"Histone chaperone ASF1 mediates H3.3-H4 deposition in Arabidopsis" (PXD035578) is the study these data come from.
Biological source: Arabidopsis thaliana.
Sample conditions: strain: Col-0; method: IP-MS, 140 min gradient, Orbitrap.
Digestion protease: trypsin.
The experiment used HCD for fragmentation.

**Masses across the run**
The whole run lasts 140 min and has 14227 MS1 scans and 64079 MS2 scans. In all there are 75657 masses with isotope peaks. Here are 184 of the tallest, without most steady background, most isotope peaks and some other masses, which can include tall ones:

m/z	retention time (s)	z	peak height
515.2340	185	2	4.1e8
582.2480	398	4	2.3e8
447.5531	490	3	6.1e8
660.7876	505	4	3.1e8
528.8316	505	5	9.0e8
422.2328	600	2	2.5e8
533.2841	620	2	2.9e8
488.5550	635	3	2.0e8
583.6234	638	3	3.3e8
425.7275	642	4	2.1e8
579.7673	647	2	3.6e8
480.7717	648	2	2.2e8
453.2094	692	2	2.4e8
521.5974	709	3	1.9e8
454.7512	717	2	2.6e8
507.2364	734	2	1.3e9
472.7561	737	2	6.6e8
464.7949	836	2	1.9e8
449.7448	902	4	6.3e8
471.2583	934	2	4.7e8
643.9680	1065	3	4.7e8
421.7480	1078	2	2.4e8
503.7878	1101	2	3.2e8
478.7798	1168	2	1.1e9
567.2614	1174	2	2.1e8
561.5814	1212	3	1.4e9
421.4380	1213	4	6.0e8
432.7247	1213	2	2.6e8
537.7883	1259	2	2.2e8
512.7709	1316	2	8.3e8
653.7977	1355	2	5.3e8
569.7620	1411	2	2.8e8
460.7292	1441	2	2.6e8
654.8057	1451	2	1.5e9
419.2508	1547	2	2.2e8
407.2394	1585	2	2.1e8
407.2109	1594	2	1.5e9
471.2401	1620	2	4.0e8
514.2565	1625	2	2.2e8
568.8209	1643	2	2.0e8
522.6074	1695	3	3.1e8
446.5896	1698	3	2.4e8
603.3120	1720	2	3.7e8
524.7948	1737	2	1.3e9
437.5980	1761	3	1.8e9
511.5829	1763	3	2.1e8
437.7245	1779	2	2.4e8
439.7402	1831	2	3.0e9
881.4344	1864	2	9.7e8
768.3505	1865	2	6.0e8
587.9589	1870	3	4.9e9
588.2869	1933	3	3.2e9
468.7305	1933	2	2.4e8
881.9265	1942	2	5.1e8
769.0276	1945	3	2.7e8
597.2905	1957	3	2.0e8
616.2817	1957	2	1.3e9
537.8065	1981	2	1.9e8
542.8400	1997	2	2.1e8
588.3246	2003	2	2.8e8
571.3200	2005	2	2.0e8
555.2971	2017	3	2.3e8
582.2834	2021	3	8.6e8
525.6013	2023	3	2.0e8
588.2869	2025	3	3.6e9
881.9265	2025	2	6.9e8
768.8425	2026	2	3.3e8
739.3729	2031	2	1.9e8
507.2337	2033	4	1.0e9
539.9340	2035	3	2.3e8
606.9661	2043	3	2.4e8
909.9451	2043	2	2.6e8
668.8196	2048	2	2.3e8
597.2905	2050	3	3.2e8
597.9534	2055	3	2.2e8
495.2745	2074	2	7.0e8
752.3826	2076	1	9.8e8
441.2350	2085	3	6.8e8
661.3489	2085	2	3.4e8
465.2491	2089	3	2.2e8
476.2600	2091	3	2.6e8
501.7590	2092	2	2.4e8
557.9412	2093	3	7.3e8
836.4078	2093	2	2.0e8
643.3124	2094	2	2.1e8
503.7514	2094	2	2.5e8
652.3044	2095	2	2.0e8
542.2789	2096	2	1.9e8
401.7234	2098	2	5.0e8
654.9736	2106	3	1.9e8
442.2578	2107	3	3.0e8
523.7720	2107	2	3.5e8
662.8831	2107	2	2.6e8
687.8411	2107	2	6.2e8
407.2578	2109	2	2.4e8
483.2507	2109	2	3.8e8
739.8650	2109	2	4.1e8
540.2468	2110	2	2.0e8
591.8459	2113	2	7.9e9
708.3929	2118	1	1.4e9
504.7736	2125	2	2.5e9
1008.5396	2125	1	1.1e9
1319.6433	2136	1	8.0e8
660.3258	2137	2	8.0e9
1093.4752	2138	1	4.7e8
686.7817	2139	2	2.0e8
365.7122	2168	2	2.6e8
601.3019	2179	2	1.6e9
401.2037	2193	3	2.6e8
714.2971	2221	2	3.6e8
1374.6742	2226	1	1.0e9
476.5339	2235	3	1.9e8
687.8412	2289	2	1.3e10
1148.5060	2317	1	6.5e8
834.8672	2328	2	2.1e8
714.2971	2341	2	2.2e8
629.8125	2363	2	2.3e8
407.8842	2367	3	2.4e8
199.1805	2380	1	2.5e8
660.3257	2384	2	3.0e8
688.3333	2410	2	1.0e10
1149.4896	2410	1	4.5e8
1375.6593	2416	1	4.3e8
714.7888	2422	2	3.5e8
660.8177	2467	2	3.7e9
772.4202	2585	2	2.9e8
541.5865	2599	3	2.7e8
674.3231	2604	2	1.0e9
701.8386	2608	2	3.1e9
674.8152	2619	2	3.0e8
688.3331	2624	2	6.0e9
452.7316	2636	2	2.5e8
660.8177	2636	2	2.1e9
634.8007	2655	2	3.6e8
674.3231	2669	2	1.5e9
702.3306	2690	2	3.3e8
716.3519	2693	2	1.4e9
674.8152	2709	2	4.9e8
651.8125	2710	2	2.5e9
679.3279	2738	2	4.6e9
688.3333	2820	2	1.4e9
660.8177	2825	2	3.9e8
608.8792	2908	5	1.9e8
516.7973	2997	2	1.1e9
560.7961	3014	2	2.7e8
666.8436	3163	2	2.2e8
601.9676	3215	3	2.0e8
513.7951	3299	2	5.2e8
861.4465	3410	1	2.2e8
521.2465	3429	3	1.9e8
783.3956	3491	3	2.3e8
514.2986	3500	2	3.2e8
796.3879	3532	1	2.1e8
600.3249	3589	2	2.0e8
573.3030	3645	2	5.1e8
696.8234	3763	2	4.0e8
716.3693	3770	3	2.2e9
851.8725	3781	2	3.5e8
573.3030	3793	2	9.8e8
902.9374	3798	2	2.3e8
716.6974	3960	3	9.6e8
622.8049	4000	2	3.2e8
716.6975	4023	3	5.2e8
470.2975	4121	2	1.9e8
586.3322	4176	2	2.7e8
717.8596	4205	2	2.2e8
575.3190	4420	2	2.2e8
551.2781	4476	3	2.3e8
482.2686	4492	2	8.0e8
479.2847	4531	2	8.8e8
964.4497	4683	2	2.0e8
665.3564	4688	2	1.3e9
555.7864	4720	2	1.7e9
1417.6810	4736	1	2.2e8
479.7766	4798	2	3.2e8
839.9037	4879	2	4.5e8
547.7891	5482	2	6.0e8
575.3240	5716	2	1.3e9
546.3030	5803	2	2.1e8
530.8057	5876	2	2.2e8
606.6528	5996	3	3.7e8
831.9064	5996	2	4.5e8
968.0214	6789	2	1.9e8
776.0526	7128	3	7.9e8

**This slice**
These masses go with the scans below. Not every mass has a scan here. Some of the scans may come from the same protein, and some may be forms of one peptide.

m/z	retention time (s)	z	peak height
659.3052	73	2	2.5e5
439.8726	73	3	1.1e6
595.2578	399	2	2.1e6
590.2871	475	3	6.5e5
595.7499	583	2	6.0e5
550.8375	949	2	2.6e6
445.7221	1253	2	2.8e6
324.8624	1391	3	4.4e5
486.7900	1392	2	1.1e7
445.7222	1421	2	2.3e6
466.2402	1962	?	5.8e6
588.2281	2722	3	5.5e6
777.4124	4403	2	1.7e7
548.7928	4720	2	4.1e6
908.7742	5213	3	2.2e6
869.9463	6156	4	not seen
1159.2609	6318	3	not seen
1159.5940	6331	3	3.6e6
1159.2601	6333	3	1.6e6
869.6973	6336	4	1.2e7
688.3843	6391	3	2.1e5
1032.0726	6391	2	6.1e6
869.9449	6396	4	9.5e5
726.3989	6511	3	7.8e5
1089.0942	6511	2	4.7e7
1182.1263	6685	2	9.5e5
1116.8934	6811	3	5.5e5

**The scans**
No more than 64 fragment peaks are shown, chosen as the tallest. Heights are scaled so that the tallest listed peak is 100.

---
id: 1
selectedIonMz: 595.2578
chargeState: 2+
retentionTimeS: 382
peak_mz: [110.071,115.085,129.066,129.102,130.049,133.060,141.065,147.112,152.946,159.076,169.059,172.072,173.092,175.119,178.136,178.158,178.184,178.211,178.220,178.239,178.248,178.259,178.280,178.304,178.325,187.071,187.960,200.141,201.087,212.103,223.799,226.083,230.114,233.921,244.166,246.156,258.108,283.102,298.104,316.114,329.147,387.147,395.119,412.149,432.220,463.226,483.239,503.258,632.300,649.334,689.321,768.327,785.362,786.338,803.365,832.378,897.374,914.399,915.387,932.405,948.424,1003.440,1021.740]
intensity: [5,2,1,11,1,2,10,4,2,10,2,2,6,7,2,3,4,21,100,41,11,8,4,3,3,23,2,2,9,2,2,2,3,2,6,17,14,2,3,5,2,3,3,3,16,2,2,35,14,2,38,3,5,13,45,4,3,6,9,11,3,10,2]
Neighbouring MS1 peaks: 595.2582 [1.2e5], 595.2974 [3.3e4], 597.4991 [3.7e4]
Marked peaks: {"175.119": "y1 +R", "246.156": "y2 +A", "432.220": "y4 +GE", "503.258": "y5 +A", "632.300": "y6 +E", "689.321": "y7 +G", "803.365": "y8 +N", "932.405": "y9 +E", "1003.440": "y10 +A", "187.071": "b2 +AD", "258.108": "b3 +A", "387.147": "b4 +E", "786.338": "y8-NH3", "914.399": "y9-H2O", "915.387": "y9-NH3", "169.059": "b2-H2O", "159.076": "a2", "230.114": "a3", "129.066": "int. AG", "172.072": "int. NG", "173.092": "int. AE-CO", "201.087": "int. AE", "298.104": "int. DAE-H2O", "316.114": "int. DAE", "329.147": "int. AGEA"}
Sequences that fit:
1. ADAENGEAGEAR [99%]
Protein: H/ACA ribonucleoprotein complex subunit 4 (CBF5, Q9LD90)

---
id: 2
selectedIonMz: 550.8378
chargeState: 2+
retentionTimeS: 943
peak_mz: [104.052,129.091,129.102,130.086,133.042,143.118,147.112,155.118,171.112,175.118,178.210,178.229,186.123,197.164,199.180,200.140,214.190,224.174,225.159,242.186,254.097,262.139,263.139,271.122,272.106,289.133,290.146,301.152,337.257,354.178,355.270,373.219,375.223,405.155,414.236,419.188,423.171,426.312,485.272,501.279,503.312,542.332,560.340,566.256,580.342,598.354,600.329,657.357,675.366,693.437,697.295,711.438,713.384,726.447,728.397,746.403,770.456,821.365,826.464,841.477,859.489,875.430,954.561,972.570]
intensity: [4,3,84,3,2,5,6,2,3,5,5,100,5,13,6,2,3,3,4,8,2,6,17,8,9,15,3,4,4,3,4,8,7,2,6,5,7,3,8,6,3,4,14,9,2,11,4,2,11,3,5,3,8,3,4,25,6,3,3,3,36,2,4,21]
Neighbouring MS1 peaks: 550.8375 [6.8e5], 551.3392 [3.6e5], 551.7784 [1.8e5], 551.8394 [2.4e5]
Marked peaks: {"147.112": "y1 +K", "262.139": "y2 +D", "375.223": "y3 +L", "560.340": "y5 +GK", "675.366": "y6 +D", "746.403": "y7 +A", "859.489": "y8 +I", "972.570": "y9 +L", "242.186": "b2 +KL", "355.270": "b3 +I", "598.354": "b6 +ADG", "726.447": "b7 +K", "954.561": "b9 +LD", "129.102": "y1-H2O", "130.086": "y1-NH3", "657.357": "y6-H2O", "728.397": "y7-H2O", "841.477": "y8-H2O", "224.174": "b2-H2O", "225.159": "b2-NH3", "337.257": "b3-H2O", "580.342": "b6-H2O", "214.190": "a2", "301.152": "int. DGK", "414.236": "int. DGKL"}
Sequences that fit:
1. KLIADGKLDK [99%]
Protein: H/ACA ribonucleoprotein complex subunit 4 (CBF5, Q9LD90)

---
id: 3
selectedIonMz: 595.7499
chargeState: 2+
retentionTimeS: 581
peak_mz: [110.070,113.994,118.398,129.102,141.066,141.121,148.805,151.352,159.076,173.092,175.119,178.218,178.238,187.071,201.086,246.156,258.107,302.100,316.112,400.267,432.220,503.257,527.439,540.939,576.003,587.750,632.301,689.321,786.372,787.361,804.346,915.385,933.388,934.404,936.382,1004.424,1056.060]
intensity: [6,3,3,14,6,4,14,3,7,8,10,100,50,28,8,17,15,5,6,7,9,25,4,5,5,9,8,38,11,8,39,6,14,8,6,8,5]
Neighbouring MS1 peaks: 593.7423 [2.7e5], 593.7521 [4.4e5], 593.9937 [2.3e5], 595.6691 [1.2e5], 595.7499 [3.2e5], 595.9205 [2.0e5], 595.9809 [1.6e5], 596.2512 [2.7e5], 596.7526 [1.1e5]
Compared with scan 1, the neutral mass is about 0.98 Da heavier. Recurring here: that scan's b2, b3, y1, y2, y4, y5, y6 and y7. Moved by the same mass: that scan's y8 to 804.346, y9 to 933.388, y10 to 1004.424.
Marked peaks: {"175.119": "y1 +R", "246.156": "y2 +A", "432.220": "y4 +GE", "503.257": "y5 +A", "632.301": "y6 +E", "689.321": "y7 +G", "804.346": "y8 +N[+0.9840]", "933.388": "y9 +E", "1004.424": "y10 +A", "187.071": "b2 +AD", "258.107": "b3 +A", "915.385": "y9-H2O", "159.076": "a2", "173.092": "int. AE-CO", "201.086": "int. AE", "302.100": "int. EN[+0.9840]G", "316.112": "int. DAE"}
Sequences that fit:
1. ADAEN[+0.9840]GEAGEAR [99%]
Protein: H/ACA ribonucleoprotein complex subunit 4 (CBF5, Q9LD90)

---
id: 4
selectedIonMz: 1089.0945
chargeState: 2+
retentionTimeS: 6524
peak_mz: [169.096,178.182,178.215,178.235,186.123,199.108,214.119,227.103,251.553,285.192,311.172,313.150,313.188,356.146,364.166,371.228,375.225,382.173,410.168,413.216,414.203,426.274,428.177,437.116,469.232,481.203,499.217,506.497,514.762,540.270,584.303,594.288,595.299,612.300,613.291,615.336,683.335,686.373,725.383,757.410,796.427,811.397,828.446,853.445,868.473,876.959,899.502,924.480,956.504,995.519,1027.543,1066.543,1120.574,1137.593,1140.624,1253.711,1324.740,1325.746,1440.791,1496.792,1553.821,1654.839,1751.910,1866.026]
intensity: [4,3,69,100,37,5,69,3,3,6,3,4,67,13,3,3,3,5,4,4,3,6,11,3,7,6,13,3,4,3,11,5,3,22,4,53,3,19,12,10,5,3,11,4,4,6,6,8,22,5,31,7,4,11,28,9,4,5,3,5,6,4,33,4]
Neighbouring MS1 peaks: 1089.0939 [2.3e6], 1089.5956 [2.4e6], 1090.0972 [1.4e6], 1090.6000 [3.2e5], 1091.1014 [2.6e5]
Marked peaks: {"615.336": "y5", "686.373": "y6 +A", "757.410": "y7 +A", "828.446": "y8 +A", "956.504": "y10 +GA", "1027.543": "y11 +A", "1140.624": "y12 +I", "1253.711": "y13 +I", "1324.740": "y14 +A", "1496.792": "y16 +GD", "1553.821": "y17 +G", "1751.910": "y19 +PT", "214.119": "b2 +NV", "313.188": "b3 +V", "426.274": "b4 +L", "853.445": "b9", "924.480": "b10 +A", "371.228": "y3-H2O", "186.123": "a2", "285.192": "a3", "169.096": "int. AP", "199.108": "int. PT", "227.103": "int. PE", "311.172": "int. AAAP", "313.150": "int. PTGG", "356.146": "int. PEE", "428.177": "int. PTGGD", "469.232": "int. PEEI", "499.217": "int. PTGGDA", "1325.746": "y14 M+1"}
Sequences that fit:
1. NVVLPTGGDAIIAGAAAAPEEIK [99%]
Protein: H/ACA ribonucleoprotein complex subunit 4 (CBF5, Q9LD90)

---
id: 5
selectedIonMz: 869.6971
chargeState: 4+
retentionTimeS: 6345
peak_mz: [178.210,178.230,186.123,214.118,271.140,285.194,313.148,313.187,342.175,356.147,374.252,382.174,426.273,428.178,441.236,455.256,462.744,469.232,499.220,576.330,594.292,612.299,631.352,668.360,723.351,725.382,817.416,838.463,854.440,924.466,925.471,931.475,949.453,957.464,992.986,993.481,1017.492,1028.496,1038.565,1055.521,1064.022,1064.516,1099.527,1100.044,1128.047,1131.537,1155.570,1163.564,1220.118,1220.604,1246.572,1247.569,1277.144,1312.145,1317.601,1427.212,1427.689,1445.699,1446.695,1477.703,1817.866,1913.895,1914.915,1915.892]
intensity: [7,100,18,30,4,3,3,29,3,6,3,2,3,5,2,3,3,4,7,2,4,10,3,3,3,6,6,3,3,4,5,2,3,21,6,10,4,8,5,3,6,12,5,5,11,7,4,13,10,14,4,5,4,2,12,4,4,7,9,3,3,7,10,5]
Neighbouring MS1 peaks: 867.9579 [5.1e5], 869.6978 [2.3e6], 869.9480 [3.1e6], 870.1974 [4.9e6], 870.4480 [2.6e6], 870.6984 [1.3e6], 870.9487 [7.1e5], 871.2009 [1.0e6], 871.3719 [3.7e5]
Compared with scan 4, the neutral mass is about 1298.58 Da heavier. Shared peaks include scan 4's b2, b3, b4 and b10. Shifted by that mass: that scan's y5 to 1913.895 (y18 here).
Marked peaks: {"374.252": "y3 +ARK", "631.352": "y6 +AGE", "817.416": "y8 +GE", "1131.537": "y11 +AEN", "1246.572": "y12 +D", "1317.601": "y13 +A", "1445.699": "y14 +K", "723.351": "y14++", "1913.895": "y18", "957.464": "y18++", "992.986": "y19++ +A", "1028.496": "y20++ +A", "1064.022": "y21++ +A", "1099.527": "y22++ +A", "1128.047": "y23++ +G", "1163.564": "y24++ +A", "1220.118": "y25++ +I", "1017.492": "y32+++", "214.118": "b2 +NV", "313.187": "b3 +V", "426.273": "b4 +L", "924.466": "b10", "1427.689": "y14-H2O", "1055.521": "y21-NH3++", "186.123": "a2", "285.194": "a3", "271.140": "int. AGAA", "313.148": "int. PTGG", "356.147": "int. PEE", "428.178": "int. PTGGD", "469.232": "int. PEEI", "668.360": "int. PEEIKA", "925.471": "b10 M+1", "993.481": "y19++ M+1", "1064.516": "y21++ M+1", "1247.569": "y12 M+1", "1446.695": "y14 M+1"}
Sequences that fit:
1. NVVLPTGGDAIIAGAAAAPEEIKADAENGEAGEARK [99%]
Protein: H/ACA ribonucleoprotein complex subunit 4 (CBF5, Q9LD90)

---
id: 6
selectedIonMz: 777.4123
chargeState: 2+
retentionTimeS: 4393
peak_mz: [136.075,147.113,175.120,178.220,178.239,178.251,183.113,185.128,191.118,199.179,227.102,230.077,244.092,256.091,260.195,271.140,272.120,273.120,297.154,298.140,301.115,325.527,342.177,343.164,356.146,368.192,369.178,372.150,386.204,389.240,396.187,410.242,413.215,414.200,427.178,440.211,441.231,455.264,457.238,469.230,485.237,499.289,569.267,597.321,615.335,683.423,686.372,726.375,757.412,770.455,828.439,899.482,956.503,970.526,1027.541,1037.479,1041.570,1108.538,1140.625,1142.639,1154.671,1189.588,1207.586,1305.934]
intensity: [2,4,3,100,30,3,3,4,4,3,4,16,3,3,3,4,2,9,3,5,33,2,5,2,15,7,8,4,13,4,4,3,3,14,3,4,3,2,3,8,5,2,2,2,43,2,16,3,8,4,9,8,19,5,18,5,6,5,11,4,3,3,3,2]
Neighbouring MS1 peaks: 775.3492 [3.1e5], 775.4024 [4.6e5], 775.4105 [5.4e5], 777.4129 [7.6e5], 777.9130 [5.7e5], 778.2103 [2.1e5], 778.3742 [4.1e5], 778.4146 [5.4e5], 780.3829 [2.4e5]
Against scan 4, the neutral mass is about 623.36 Da lighter. The peaks in common include scan 4's y5, y6, y7, y8, y10, y11 and y12. Shifted by that mass: that scan's b9 to 230.077 (b3 here), b10 to 301.115 (b4 here).
Marked peaks: {"147.113": "y1 +K", "260.195": "y2 +I", "389.240": "y3 +E", "615.335": "y5 +PE", "686.372": "y6 +A", "757.412": "y7 +A", "828.439": "y8 +A", "899.482": "y9 +A", "956.503": "y10 +G", "1027.541": "y11 +A", "1140.625": "y12 +I", "230.077": "b3 +GGD", "301.115": "b4 +A", "414.200": "b5 +I", "726.375": "b9", "597.321": "y5-H2O", "396.187": "b5-H2O", "273.120": "a4", "386.204": "a5", "185.128": "int. AI", "227.102": "int. PE", "244.092": "int. GDA", "271.140": "int. AGAA", "298.140": "int. APE", "356.146": "int. PEE", "369.178": "int. AAPE", "469.230": "int. PEEI"}
Sequences that fit:
1. GGDAIIAGAAAAPEEIK [99%]
Protein: H/ACA ribonucleoprotein complex subunit 4 (CBF5, Q9LD90)

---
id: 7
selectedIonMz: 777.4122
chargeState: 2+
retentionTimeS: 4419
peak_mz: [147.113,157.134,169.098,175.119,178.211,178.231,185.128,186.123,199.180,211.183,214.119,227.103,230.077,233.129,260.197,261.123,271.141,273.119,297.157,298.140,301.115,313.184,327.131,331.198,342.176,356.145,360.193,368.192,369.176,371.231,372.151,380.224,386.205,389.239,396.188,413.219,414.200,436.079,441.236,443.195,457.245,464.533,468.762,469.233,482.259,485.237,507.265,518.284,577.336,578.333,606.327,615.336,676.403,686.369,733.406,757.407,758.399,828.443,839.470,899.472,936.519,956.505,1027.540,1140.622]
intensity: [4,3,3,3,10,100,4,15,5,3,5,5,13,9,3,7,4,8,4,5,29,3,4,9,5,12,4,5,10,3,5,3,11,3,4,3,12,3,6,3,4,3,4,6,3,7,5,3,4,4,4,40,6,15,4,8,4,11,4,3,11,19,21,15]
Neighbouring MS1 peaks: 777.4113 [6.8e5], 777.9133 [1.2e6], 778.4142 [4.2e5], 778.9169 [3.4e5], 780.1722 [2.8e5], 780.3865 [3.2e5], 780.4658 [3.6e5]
Same precursor as scan 6 and at about the same time. The peaks in common include scan 6's y5, y6, y7, y8, y9, y10, y11 and y12.
Marked peaks: {"147.113": "y1 +K", "260.197": "y2 +I", "389.239": "y3 +E", "518.284": "y4 +E", "615.336": "y5 +P", "686.369": "y6 +A", "757.407": "y7 +A", "828.443": "y8 +A", "899.472": "y9 +A", "956.505": "y10 +G", "1027.540": "y11 +A", "1140.622": "y12 +I", "230.077": "b3 +GGD", "301.115": "b4 +A", "414.200": "b5 +I", "371.231": "y3-H2O", "441.236": "y9-H2O++", "396.188": "b5-H2O", "273.119": "a4", "386.205": "a5", "214.119": "int. AAA", "271.141": "int. AGAA", "298.140": "int. APE", "313.184": "int. IAGA", "356.145": "int. PEE", "369.176": "int. AAPE", "469.233": "int. PEEI"}
Sequences that fit:
1. GGDAIIAGAAAAPEEIK [99%]
Protein: H/ACA ribonucleoprotein complex subunit 4 (CBF5, Q9LD90)

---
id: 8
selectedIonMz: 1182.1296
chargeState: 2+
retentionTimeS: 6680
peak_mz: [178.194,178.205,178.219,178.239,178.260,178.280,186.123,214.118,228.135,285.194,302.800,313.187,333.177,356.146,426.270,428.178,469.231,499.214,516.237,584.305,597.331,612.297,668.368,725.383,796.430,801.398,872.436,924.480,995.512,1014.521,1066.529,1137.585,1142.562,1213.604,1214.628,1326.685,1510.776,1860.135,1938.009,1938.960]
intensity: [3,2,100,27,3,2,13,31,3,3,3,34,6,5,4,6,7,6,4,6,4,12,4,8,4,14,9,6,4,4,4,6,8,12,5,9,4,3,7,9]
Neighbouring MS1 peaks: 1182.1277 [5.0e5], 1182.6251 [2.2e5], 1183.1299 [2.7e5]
Against scan 4, the neutral mass is about 186.07 Da heavier. The peaks in common include that scan's b2, b3, b4 and b10. Moved by the same mass: scan 4's y5 to 801.398 (y7 here), y6 to 872.436 (y8 here), y8 to 1014.521 (y10 here), y10 to 1142.562 (y12 here), y11 to 1213.604 (y13 here).
Marked peaks: {"333.177": "y3 +KAD", "801.398": "y7", "872.436": "y8 +A", "1014.521": "y10 +AA", "1142.562": "y12 +GA", "1213.604": "y13 +A", "1326.685": "y14 +I", "214.118": "b2 +NV", "313.187": "b3 +V", "426.270": "b4 +L", "924.480": "b10", "186.123": "a2", "285.194": "a3", "356.146": "int. PEE", "428.178": "int. PTGGD", "469.231": "int. PEEI", "499.214": "int. PTGGDA"}
Sequences that fit:
1. NVVLPTGGDAIIAGAAAAPEEIKAD [90%]
Protein: H/ACA ribonucleoprotein complex subunit 4 (CBF5, Q9LD90)

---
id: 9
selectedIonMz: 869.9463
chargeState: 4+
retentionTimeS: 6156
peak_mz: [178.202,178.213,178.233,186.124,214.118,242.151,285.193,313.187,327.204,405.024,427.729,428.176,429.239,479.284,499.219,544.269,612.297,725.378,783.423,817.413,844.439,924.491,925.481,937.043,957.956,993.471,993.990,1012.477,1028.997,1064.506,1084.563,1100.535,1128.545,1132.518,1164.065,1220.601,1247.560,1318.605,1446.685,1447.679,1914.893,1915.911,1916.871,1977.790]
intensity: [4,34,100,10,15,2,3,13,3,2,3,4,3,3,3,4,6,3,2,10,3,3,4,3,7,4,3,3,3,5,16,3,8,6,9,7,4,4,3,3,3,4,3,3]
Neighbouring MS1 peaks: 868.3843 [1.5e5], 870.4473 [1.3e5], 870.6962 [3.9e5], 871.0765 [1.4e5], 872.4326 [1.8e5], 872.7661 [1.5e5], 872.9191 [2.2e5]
Against scan 5, this peptide measures about 1.00 Da heavier. The peaks in common include scan 5's b2, b3 and y8. Shifted by that mass: that scan's y11 to 1132.518, y12 to 1247.560, y13 to 1318.605, y14 to 1446.685, y18 to 1914.893.
Marked peaks: {"817.413": "y8", "1132.518": "y11 +AEN[+0.9840]", "1247.560": "y12 +D", "1318.605": "y13 +A", "1446.685": "y14 +K", "1914.893": "y18", "957.956": "y18++", "993.471": "y19++ +A", "1028.997": "y20++ +A", "1064.506": "y21++ +A", "1128.545": "y23++ +GA", "1164.065": "y24++ +A", "1220.601": "y25++ +I", "214.118": "b2 +NV", "313.187": "b3 +V", "924.491": "b10", "186.124": "a2", "285.193": "a3", "242.151": "int. IAG", "428.176": "int. PTGGD", "1447.679": "y14 M+1", "1915.911": "y18 M+1"}
Sequences that fit:
1. NVVLPTGGDAIIAGAAAAPEEIKADAEN[+0.9840]GEAGEARK [85%]
Protein: H/ACA ribonucleoprotein complex subunit 4 (CBF5, Q9LD90)

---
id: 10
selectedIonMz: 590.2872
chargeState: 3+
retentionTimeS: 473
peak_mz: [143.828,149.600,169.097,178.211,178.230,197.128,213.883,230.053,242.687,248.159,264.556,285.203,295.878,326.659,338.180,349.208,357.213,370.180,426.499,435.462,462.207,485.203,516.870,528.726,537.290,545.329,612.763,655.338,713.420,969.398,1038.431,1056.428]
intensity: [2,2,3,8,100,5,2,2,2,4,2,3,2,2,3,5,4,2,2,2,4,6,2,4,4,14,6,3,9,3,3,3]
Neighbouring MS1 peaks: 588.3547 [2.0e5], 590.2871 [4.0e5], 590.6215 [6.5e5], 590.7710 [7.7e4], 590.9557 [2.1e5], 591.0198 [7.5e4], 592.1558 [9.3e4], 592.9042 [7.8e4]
Marked peaks: {"248.159": "y2 +TK", "349.208": "y3 +T", "545.329": "y5 +PV", "713.420": "y7 +PA", "357.213": "y7++", "285.203": "b2 +RK", "537.290": "b4 +HD", "326.659": "b5++ +D", "370.180": "b6++ +S", "969.398": "b8 +S[+27.9949]D", "485.203": "b8++", "1056.428": "b9 +S", "528.726": "b9++", "612.763": "b11++ +PA", "1038.431": "b9-H2O"}
Sequences that fit:
1. RKHDDSS[+27.9949]DSPAPVTTK [65%]
2. RKHDDS[+27.9949]SDSPAPVTTK [20%]
Protein: H/ACA ribonucleoprotein complex subunit 4 (CBF5, Q9LD90)

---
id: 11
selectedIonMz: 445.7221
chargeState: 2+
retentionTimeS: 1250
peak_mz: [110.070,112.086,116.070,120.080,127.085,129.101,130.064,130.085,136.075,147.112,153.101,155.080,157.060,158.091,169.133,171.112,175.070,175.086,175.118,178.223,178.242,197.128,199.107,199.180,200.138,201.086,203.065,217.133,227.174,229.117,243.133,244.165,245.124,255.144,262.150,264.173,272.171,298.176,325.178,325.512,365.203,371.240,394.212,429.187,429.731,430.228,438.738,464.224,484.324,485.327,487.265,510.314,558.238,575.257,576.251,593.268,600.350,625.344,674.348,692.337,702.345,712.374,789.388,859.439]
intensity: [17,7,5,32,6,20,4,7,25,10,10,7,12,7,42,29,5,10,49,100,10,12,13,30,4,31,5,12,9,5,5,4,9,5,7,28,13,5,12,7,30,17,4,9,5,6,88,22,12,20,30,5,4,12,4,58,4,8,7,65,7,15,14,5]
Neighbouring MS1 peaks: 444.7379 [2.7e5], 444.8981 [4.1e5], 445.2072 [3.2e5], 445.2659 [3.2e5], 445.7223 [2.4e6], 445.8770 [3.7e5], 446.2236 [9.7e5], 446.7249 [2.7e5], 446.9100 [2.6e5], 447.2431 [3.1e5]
Marked peaks: {"175.118": "y1 +R", "262.150": "y2 +S", "464.224": "y3 +W[+15.9949]", "593.268": "y4 +E", "692.337": "y5 +V", "789.388": "y6 +P", "199.107": "b2 +TP", "298.176": "b3 +V", "158.091": "y1-NH3", "245.124": "y2-NH3", "575.257": "y4-H2O", "171.112": "a2", "112.086": "imm(R-NH3)"}
Sequences that fit:
1. TPVEW[+15.9949]SR [90%]
Protein: H/ACA ribonucleoprotein complex subunit 4 (CBF5, Q9LD90)

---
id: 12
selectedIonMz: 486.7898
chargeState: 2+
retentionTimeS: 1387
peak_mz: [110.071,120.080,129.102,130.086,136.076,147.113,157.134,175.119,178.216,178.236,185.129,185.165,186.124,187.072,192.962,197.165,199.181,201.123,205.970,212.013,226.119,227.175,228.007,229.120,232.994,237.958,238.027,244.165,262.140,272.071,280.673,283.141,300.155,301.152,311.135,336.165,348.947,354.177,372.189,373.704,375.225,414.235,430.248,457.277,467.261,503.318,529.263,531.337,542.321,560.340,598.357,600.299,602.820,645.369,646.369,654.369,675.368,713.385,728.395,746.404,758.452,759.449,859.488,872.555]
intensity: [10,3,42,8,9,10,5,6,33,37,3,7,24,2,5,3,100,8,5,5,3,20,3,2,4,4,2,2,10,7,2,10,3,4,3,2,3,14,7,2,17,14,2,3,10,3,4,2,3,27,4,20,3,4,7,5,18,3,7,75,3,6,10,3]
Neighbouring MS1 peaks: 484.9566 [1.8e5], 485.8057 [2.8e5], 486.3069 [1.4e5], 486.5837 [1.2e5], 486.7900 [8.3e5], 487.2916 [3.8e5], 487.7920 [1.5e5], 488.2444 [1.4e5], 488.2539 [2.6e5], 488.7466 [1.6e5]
Compared with scan 2, the neutral mass is about 128.10 Da lighter. The peaks in common include that scan's y1, y2, y3, y5, y6, y7 and y8. Shifted by that mass: that scan's b3 to 227.175 (b2 here), b7 to 598.357 (b6 here).
Marked peaks: {"147.113": "y1 +K", "262.140": "y2 +D", "375.225": "y3 +L", "503.318": "y4 +K", "560.340": "y5 +G", "280.673": "y5++", "675.368": "y6 +D", "746.404": "y7 +A", "373.704": "y7++", "859.488": "y8 +I", "430.248": "y8++", "227.175": "b2 +LI", "598.357": "b6", "129.102": "y1-H2O", "130.086": "y1-NH3", "728.395": "y7-H2O", "199.181": "a2", "157.134": "int. IA-CO", "185.129": "int. IA", "186.124": "int. GK", "187.072": "int. AD", "201.123": "int. LD-CO", "229.120": "int. LD", "300.155": "int. IAD", "301.152": "int. DGK", "372.189": "int. ADGK", "414.235": "int. DGKL"}
Sequences that fit:
1. LIADGKLDK [99%]
Protein: H/ACA ribonucleoprotein complex subunit 4 (CBF5, Q9LD90)

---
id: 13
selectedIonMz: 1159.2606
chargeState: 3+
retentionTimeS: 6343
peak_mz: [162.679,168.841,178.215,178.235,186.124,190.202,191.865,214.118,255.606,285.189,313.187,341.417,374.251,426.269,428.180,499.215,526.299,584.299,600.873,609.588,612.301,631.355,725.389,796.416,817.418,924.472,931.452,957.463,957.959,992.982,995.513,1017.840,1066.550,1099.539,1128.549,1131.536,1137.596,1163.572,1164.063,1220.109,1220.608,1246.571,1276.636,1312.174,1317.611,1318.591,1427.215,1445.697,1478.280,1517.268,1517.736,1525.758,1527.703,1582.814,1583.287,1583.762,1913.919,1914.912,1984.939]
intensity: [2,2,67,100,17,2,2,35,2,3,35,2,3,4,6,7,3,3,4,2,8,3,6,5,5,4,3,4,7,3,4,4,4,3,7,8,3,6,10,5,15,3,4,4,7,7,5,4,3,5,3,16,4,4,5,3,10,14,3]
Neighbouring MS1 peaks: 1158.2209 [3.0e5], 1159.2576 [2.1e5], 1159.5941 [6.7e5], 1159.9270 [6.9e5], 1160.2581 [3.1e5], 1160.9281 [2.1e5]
Same neutral mass as scan 5, in a different charge state and at about the same time. Shared peaks include that scan's y13, y14, y18, y18++, y19++, y22++, y24++ and y25++.
Marked peaks: {"374.251": "y3 +ARK", "631.355": "y6 +AGE", "817.418": "y8 +GE", "931.452": "y9 +N", "1131.536": "y11 +AE", "1246.571": "y12 +D", "1317.611": "y13 +A", "1445.697": "y14 +K", "1913.919": "y18", "957.463": "y18++", "1984.939": "y19 +A", "992.982": "y19++", "1099.539": "y22++ +AAA", "1163.572": "y24++ +AG", "1220.109": "y25++ +I", "1276.636": "y26++ +I", "1312.174": "y27++ +A", "1525.758": "y32++", "214.118": "b2 +NV", "313.187": "b3 +V", "426.269": "b4 +L", "924.472": "b10", "186.124": "a2", "285.189": "a3", "428.180": "int. PTGGD", "499.215": "int. PTGGDA", "957.959": "y18++ M+1", "1164.063": "y24++ M+1", "1914.912": "y18 M+1"}
Sequences that fit:
1. NVVLPTGGDAIIAGAAAAPEEIKADAENGEAGEARK [99%]
Protein: H/ACA ribonucleoprotein complex subunit 4 (CBF5, Q9LD90)

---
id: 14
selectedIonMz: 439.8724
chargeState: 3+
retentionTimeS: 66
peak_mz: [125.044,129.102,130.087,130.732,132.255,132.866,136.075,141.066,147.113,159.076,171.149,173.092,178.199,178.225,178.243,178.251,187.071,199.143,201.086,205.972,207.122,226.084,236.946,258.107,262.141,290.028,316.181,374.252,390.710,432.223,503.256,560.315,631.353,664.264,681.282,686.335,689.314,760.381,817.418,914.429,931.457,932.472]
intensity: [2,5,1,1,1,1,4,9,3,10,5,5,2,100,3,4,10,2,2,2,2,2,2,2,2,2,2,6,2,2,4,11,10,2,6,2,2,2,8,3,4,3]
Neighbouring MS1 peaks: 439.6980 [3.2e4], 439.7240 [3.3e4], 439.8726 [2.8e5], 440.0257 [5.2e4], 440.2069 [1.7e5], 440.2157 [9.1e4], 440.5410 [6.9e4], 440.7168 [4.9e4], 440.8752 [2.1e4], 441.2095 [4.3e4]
Relative to scan 1, the neutral mass is about 128.09 Da heavier. Recurring here: that scan's b2 and b3. Shifted by that mass: that scan's y2 to 374.252 (y3 here), y4 to 560.315 (y5 here), y5 to 631.353 (y6 here), y7 to 817.418 (y8 here), y8 to 931.457 (y9 here).
Marked peaks: {"147.113": "y1 +K", "374.252": "y3 +AR", "560.315": "y5 +GE", "631.353": "y6 +A", "316.181": "y6++", "817.418": "y8 +GE", "931.457": "y9 +N", "187.071": "b2 +AD", "258.107": "b3 +A", "129.102": "y1-H2O", "130.087": "y1-NH3", "914.429": "y9-NH3", "159.076": "a2"}
Sequences that fit:
1. ADAENGEAGEARK [99%]
Protein: H/ACA ribonucleoprotein complex subunit 4 (CBF5, Q9LD90)

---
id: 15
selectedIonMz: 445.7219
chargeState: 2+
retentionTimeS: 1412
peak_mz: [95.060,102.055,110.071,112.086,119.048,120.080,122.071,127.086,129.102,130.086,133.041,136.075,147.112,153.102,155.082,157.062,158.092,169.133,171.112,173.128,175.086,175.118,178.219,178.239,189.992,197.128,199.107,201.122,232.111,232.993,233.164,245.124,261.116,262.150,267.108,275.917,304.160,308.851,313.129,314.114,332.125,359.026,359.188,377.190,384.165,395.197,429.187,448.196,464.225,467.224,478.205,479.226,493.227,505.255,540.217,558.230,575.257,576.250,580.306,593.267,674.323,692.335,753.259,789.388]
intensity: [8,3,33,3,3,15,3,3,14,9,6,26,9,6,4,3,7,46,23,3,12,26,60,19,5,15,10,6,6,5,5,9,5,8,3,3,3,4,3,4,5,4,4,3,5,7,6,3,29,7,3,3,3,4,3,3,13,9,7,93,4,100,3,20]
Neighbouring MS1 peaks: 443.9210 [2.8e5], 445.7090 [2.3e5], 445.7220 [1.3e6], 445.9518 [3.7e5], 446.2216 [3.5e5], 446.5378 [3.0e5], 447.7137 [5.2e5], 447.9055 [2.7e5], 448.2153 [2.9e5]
Same precursor as scan 11, but 3 min later. Recurring here: scan 11's b2, y1, y2, y3, y4, y5 and y6.
Marked peaks: {"175.118": "y1 +R", "262.150": "y2 +S", "464.225": "y3 +W[+15.9949]", "593.267": "y4 +E", "692.335": "y5 +V", "789.388": "y6 +P", "395.197": "y6++", "199.107": "b2 +TP", "158.092": "y1-NH3", "245.124": "y2-NH3", "575.257": "y4-H2O", "674.323": "y5-H2O", "171.112": "a2", "169.133": "int. PV-CO", "197.128": "int. PV", "314.114": "int. EW[+15.9949]-H2O", "332.125": "int. EW[+15.9949]", "102.055": "imm(E)", "112.086": "imm(R-NH3)"}
Sequences that fit:
1. TPVEW[+15.9949]SR [90%]
Protein: H/ACA ribonucleoprotein complex subunit 4 (CBF5, Q9LD90)

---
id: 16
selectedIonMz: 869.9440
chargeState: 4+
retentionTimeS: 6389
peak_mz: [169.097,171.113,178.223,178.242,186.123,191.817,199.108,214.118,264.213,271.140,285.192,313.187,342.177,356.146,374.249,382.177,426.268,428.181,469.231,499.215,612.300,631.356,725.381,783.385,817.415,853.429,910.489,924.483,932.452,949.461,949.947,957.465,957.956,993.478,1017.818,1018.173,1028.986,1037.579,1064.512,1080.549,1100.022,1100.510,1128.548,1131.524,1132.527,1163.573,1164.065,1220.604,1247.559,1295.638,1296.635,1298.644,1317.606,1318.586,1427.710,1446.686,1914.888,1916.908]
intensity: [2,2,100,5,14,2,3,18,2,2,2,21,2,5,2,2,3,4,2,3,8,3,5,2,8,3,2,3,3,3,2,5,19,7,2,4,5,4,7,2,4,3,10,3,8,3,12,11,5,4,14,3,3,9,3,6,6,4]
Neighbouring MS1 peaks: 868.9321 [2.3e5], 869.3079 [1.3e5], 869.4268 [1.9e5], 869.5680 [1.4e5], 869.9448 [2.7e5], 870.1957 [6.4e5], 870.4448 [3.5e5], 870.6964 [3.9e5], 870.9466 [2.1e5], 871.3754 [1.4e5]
The same precursor as scan 9, but 4 min later. Recurring here: that scan's y18, y18++, y19++, y20++, y21++, y23++, y24++ and y25++.
Marked peaks: {"374.249": "y3 +ARK", "631.356": "y6 +AGE", "817.415": "y8 +GE", "932.452": "y9 +N[+0.9840]", "1132.527": "y11 +AE", "1247.559": "y12 +D", "1318.586": "y13 +A", "1446.686": "y14 +K", "1914.888": "y18", "957.956": "y18++", "993.478": "y19++ +A", "1028.986": "y20++ +A", "1064.512": "y21++ +A", "1100.022": "y22++ +A", "1128.548": "y23++ +G", "1164.065": "y24++ +A", "1220.604": "y25++ +I", "1017.818": "y32+++", "214.118": "b2 +NV", "313.187": "b3 +V", "426.268": "b4 +L", "853.429": "b9", "924.483": "b10 +A", "1037.579": "b11 +I", "949.461": "y18-NH3++", "186.123": "a2", "285.192": "a3", "169.097": "int. AP", "171.113": "int. PT-CO", "199.108": "int. PT", "271.140": "int. AGAA", "356.146": "int. PEE", "428.181": "int. PTGGD", "469.231": "int. PEEI", "499.215": "int. PTGGDA"}
Sequences that fit:
1. NVVLPTGGDAIIAGAAAAPEEIKADAEN[+0.9840]GEAGEARK [98%]
Protein: H/ACA ribonucleoprotein complex subunit 4 (CBF5, Q9LD90)

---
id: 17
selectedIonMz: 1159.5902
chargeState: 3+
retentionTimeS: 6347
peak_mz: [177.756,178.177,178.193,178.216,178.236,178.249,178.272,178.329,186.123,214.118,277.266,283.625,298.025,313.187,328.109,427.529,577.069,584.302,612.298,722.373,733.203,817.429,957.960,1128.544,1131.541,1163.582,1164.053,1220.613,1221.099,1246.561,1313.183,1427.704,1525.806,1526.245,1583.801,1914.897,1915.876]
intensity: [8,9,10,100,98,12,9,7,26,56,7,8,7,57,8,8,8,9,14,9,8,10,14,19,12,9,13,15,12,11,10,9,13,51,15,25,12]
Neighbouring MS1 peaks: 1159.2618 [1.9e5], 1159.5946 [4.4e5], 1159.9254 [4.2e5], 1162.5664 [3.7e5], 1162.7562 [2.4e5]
Same neutral mass and time as scan 16, whose b2, b3, y8, y18, y18++, y23++, y24++ and y25++ recur. So it is probably the same peptide, though this scan can't settle it alone.
Marked peaks: nothing assigned
Sequences that fit: no reliable match

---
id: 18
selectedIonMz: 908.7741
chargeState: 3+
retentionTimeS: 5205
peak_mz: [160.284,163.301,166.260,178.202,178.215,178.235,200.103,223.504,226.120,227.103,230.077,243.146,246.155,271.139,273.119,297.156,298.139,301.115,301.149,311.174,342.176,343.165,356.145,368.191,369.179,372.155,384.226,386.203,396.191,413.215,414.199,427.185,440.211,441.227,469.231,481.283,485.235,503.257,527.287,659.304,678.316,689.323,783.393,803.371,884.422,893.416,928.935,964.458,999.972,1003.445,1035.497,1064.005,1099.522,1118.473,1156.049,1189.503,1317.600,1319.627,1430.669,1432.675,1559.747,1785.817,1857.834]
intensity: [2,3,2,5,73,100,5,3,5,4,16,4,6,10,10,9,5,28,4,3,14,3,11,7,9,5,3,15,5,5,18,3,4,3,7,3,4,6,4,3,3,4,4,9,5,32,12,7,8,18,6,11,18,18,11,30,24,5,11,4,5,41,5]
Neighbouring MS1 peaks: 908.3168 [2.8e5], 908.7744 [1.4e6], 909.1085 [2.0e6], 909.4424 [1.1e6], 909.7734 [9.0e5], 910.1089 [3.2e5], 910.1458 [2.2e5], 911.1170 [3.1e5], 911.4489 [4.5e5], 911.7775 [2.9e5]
Relative to scan 6, the neutral mass is about 1170.49 Da heavier. The peaks in common include that scan's b3, b4 and b5. Shifted by that mass: that scan's y1 to 1317.600 (y13 here), y2 to 1430.669 (y14 here), y3 to 1559.747 (y15 here), y5 to 1785.817 (y17 here).
Marked peaks: {"246.155": "y2 +AR", "503.257": "y5 +AGE", "689.323": "y7 +GE", "803.371": "y8 +N", "1003.445": "y10 +AE", "1118.473": "y11 +D", "1189.503": "y12 +A", "1317.600": "y13 +K", "659.304": "y13++", "1430.669": "y14 +I", "1559.747": "y15 +E", "1785.817": "y17 +PE", "893.416": "y17++", "928.935": "y18++ +A", "964.458": "y19++ +A", "999.972": "y20++ +A", "1035.497": "y21++ +A", "1064.005": "y22++ +G", "1099.522": "y23++ +A", "1156.049": "y24++ +I", "230.077": "b3 +GGD", "301.115": "b4 +A", "414.199": "b5 +I", "527.287": "b6 +I", "884.422": "y17-H2O++", "396.191": "b5-H2O", "273.119": "a4", "386.203": "a5", "200.103": "int. AGA", "227.103": "int. PE", "271.139": "int. AGAA", "298.139": "int. APE", "311.174": "int. AAAP", "356.145": "int. PEE", "369.179": "int. AAPE", "372.155": "int. AENG", "427.185": "int. APEE", "469.231": "int. PEEI"}
Sequences that fit:
1. GGDAIIAGAAAAPEEIKADAENGEAGEAR [99%]
Protein: H/ACA ribonucleoprotein complex subunit 4 (CBF5, Q9LD90)

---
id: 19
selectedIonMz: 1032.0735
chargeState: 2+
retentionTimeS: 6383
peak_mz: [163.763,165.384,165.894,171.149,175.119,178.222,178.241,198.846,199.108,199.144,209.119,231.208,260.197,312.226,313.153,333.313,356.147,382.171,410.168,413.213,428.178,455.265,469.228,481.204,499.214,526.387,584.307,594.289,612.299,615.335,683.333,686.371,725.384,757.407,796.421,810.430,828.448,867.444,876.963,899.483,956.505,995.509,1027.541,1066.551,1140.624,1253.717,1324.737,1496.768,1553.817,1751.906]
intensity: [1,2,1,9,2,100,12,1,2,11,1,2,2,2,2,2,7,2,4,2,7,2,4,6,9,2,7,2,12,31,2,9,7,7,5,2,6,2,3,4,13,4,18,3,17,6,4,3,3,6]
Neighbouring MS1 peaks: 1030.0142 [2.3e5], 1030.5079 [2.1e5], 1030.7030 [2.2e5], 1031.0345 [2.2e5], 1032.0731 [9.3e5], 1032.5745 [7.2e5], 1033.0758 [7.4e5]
Against scan 4, the neutral mass is about 114.04 Da lighter. Recurring here: scan 4's y8, y10, y11, y12, y13, y14, y17 and y19. Shifted by that mass: scan 4's b3 to 199.144 (b2 here), b4 to 312.226 (b3 here), b10 to 810.430 (b9 here).
Marked peaks: {"260.197": "y2 +IK", "615.335": "y5 +PEE", "686.371": "y6 +A", "757.407": "y7 +A", "828.448": "y8 +A", "899.483": "y9 +A", "956.505": "y10 +G", "1027.541": "y11 +A", "1140.624": "y12 +I", "1253.717": "y13 +I", "1324.737": "y14 +A", "1553.817": "y17 +GGD", "1751.906": "y19 +PT", "199.144": "b2 +VV", "312.226": "b3 +L", "810.430": "b9", "171.149": "a2", "199.108": "int. PT", "313.153": "int. PTGG", "356.147": "int. PEE", "428.178": "int. PTGGD", "469.228": "int. PEEI", "499.214": "int. PTGGDA"}
Sequences that fit:
1. VVLPTGGDAIIAGAAAAPEEIK [99%]
Protein: H/ACA ribonucleoprotein complex subunit 4 (CBF5, Q9LD90)

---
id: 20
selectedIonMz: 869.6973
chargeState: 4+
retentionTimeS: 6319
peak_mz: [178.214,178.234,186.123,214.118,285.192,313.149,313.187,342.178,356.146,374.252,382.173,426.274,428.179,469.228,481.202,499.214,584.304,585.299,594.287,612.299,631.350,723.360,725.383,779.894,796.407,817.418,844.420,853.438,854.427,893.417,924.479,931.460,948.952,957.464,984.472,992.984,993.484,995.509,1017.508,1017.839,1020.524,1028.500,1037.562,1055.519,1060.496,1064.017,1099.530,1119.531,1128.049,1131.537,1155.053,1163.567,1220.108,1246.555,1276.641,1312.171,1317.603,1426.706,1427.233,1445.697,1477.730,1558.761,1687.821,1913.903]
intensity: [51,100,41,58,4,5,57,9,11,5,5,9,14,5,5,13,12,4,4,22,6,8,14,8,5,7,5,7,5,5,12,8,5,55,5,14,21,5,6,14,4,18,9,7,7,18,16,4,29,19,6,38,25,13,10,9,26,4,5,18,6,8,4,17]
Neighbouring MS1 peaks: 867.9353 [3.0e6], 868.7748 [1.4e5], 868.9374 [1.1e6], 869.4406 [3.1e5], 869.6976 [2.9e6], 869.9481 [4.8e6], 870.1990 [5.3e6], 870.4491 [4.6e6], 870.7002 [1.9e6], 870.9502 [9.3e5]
Same neutral mass as scan 13, in a different charge state and at about the same time. Shared peaks include scan 13's y18, y18++, y19++, y22++, y24++, y25++, y26++ and y27++.
Marked peaks: {"374.252": "y3 +ARK", "631.350": "y6 +AGE", "817.418": "y8 +GE", "931.460": "y9 +N", "1060.496": "y10 +E", "1131.537": "y11 +A", "1246.555": "y12 +D", "1317.603": "y13 +A", "1445.697": "y14 +K", "723.360": "y14++", "779.894": "y15++ +I", "1687.821": "y16 +E", "844.420": "y16++", "1913.903": "y18 +PE", "957.464": "y18++", "992.984": "y19++ +A", "1028.500": "y20++ +A", "1064.017": "y21++ +A", "1099.530": "y22++ +A", "1128.049": "y23++ +G", "1163.567": "y24++ +A", "1220.108": "y25++ +I", "1276.641": "y26++ +I", "1312.171": "y27++ +A", "1426.706": "y30++ +GGD", "1017.508": "y32+++ +PT", "214.118": "b2 +NV", "313.187": "b3 +V", "426.274": "b4 +L", "853.438": "b9", "924.479": "b10 +A", "1037.562": "b11 +I", "948.952": "y18-NH3++", "984.472": "y19-NH3++", "1119.531": "y23-NH3++", "1155.053": "y24-NH3++", "1020.524": "b11-NH3", "186.123": "a2", "285.192": "a3", "313.149": "int. PTGG", "356.146": "int. PEE", "428.179": "int. PTGGD", "469.228": "int. PEEI", "499.214": "int. PTGGDA", "993.484": "y19++ M+1", "1017.839": "y32+++ M+1"}
Sequences that fit:
1. NVVLPTGGDAIIAGAAAAPEEIKADAENGEAGEARK [99%]
Protein: H/ACA ribonucleoprotein complex subunit 4 (CBF5, Q9LD90)

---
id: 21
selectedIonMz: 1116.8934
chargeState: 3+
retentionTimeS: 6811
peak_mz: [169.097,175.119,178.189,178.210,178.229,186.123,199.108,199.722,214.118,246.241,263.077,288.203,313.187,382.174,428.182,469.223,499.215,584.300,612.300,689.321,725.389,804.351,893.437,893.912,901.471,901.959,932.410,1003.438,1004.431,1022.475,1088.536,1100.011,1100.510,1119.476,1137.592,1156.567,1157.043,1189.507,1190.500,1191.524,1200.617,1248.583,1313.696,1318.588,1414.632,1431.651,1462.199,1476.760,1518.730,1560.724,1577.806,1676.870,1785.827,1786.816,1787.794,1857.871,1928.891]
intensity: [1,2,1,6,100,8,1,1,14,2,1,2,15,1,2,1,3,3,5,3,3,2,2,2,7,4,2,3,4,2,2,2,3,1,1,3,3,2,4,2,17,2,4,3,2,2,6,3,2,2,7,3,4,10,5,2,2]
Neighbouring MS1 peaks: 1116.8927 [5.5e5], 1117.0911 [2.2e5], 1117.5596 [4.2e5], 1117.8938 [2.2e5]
Compared with scan 16, the neutral mass is about 128.09 Da lighter. Recurring here: scan 16's b2 and b3. Shifted by that mass: scan 16's y8 to 689.321 (y7 here), y9 to 804.351 (y8 here), y11 to 1004.431 (y10 here), y12 to 1119.476 (y11 here), y13 to 1190.500 (y12 here).
Marked peaks: {"175.119": "y1 +R", "689.321": "y7", "804.351": "y8 +N[+0.9840]", "1004.431": "y10 +AE", "1119.476": "y11 +D", "1190.500": "y12 +A", "1318.588": "y13 +K", "1431.651": "y14 +I", "1560.724": "y15 +E", "1786.816": "y17 +PE", "893.912": "y17++", "1857.871": "y18 +A", "1928.891": "y19 +A", "1100.011": "y23++", "1156.567": "y24++ +I", "1462.199": "y31++", "1518.730": "y32++ +L", "214.118": "b2 +NV", "313.187": "b3 +V", "1414.632": "y14-NH3", "186.123": "a2", "428.182": "int. PTGGD", "499.215": "int. PTGGDA", "1100.510": "y23++ M+1"}
Sequences that fit:
1. NVVLPTGGDAIIAGAAAAPEEIKADAEN[+0.9840]GEAGEAR [95%]
Protein: H/ACA ribonucleoprotein complex subunit 4 (CBF5, Q9LD90)

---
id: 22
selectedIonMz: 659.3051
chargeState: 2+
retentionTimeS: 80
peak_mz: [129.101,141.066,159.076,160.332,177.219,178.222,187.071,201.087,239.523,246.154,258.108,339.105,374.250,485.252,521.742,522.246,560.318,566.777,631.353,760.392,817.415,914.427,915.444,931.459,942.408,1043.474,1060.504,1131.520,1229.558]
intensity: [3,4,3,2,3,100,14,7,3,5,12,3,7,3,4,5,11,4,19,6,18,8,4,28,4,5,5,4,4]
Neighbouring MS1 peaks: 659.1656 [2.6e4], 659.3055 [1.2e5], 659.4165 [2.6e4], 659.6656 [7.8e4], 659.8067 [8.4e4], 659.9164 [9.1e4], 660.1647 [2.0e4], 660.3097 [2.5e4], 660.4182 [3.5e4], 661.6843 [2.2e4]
The same neutral mass as scan 14, at another charge and at about the same time. Recurring here: that scan's b2, b3, y3, y5, y6, y8 and y9.
Marked peaks: {"374.250": "y3 +ARK", "560.318": "y5 +GE", "631.353": "y6 +A", "760.392": "y7 +E", "817.415": "y8 +G", "931.459": "y9 +N", "1060.504": "y10 +E", "187.071": "b2 +AD", "258.108": "b3 +A", "129.101": "y1-H2O", "914.427": "y9-NH3", "1043.474": "y10-NH3", "521.742": "y10-H2O++", "522.246": "y10-NH3++", "159.076": "a2", "201.087": "int. AE"}
Sequences that fit:
1. ADAENGEAGEARK [99%]
Protein: H/ACA ribonucleoprotein complex subunit 4 (CBF5, Q9LD90)

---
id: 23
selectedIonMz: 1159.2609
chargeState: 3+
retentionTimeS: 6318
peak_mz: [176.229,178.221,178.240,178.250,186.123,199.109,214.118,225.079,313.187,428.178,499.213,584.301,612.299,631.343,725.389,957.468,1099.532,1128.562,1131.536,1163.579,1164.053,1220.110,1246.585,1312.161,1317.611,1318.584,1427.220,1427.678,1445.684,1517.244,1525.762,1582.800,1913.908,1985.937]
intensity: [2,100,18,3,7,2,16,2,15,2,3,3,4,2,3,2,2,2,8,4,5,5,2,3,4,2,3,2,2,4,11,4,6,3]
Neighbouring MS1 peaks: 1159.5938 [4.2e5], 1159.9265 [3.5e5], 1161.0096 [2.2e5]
The same neutral mass as scan 20, in a different charge state and at about the same time. Recurring here: scan 20's y13, y14, y18, y18++, y22++, y24++, y25++ and y27++.
Marked peaks: {"631.343": "y6", "1131.536": "y11", "1246.585": "y12 +D", "1317.611": "y13 +A", "1445.684": "y14 +K", "1913.908": "y18", "957.468": "y18++", "1099.532": "y22++", "1163.579": "y24++ +AG", "1220.110": "y25++ +I", "1312.161": "y27++ +AI", "1525.762": "y32++", "214.118": "b2 +NV", "313.187": "b3 +V", "1427.678": "y14-H2O", "1517.244": "y32-NH3++", "186.123": "a2", "428.178": "int. PTGGD", "499.213": "int. PTGGDA"}
Sequences that fit:
1. NVVLPTGGDAIIAGAAAAPEEIKADAENGEAGEARK [90%]
Protein: H/ACA ribonucleoprotein complex subunit 4 (CBF5, Q9LD90)

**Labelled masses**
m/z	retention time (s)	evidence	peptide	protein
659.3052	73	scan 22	ADAENGEAGEARK	CBF5
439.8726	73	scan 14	ADAENGEAGEARK	CBF5
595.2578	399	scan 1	ADAENGEAGEAR	CBF5
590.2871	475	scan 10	RKHDDSS[+27.9949]DSPAPVTTK (site uncertain)	CBF5
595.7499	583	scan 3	ADAEN[+0.9840]GEAGEAR	CBF5
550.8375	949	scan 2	KLIADGKLDK	CBF5
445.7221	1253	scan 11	TPVEW[+15.9949]SR	CBF5
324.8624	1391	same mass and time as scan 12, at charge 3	LIADGKLDK	CBF5
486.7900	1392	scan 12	LIADGKLDK	CBF5
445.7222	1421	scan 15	TPVEW[+15.9949]SR	CBF5
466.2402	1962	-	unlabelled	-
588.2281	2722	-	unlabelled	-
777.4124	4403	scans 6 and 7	GGDAIIAGAAAAPEEIK	CBF5
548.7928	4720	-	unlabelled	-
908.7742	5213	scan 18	GGDAIIAGAAAAPEEIKADAENGEAGEAR	CBF5
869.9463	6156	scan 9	NVVLPTGGDAIIAGAAAAPEEIKADAEN[+0.9840]GEAGEARK	CBF5
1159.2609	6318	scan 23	NVVLPTGGDAIIAGAAAAPEEIKADAENGEAGEARK	CBF5
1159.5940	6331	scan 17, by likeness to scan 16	NVVLPTGGDAIIAGAAAAPEEIKADAEN[+0.9840]GEAGEARK	CBF5
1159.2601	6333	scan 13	NVVLPTGGDAIIAGAAAAPEEIKADAENGEAGEARK	CBF5
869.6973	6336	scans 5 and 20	NVVLPTGGDAIIAGAAAAPEEIKADAENGEAGEARK	CBF5
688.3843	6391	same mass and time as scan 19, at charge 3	VVLPTGGDAIIAGAAAAPEEIK	CBF5
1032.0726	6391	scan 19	VVLPTGGDAIIAGAAAAPEEIK	CBF5
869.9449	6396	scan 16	NVVLPTGGDAIIAGAAAAPEEIKADAEN[+0.9840]GEAGEARK	CBF5
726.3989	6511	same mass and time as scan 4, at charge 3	NVVLPTGGDAIIAGAAAAPEEIK	CBF5
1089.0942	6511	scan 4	NVVLPTGGDAIIAGAAAAPEEIK	CBF5
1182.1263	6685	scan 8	NVVLPTGGDAIIAGAAAAPEEIKAD	CBF5
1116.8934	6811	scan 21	NVVLPTGGDAIIAGAAAAPEEIKADAEN[+0.9840]GEAGEAR	CBF5

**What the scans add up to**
- Scans 1, 2, 3, 4, 5, 6, 7, 8, 9, 10, 11, 12, 13, 14, 15, 16, 18, 19, 20, 21, 22 and 23: 13 peptides of H/ACA ribonucleoprotein complex subunit 4 (CBF5, Q9LD90). These scans cover residues 382-391 and 399-457 of its 565 residues.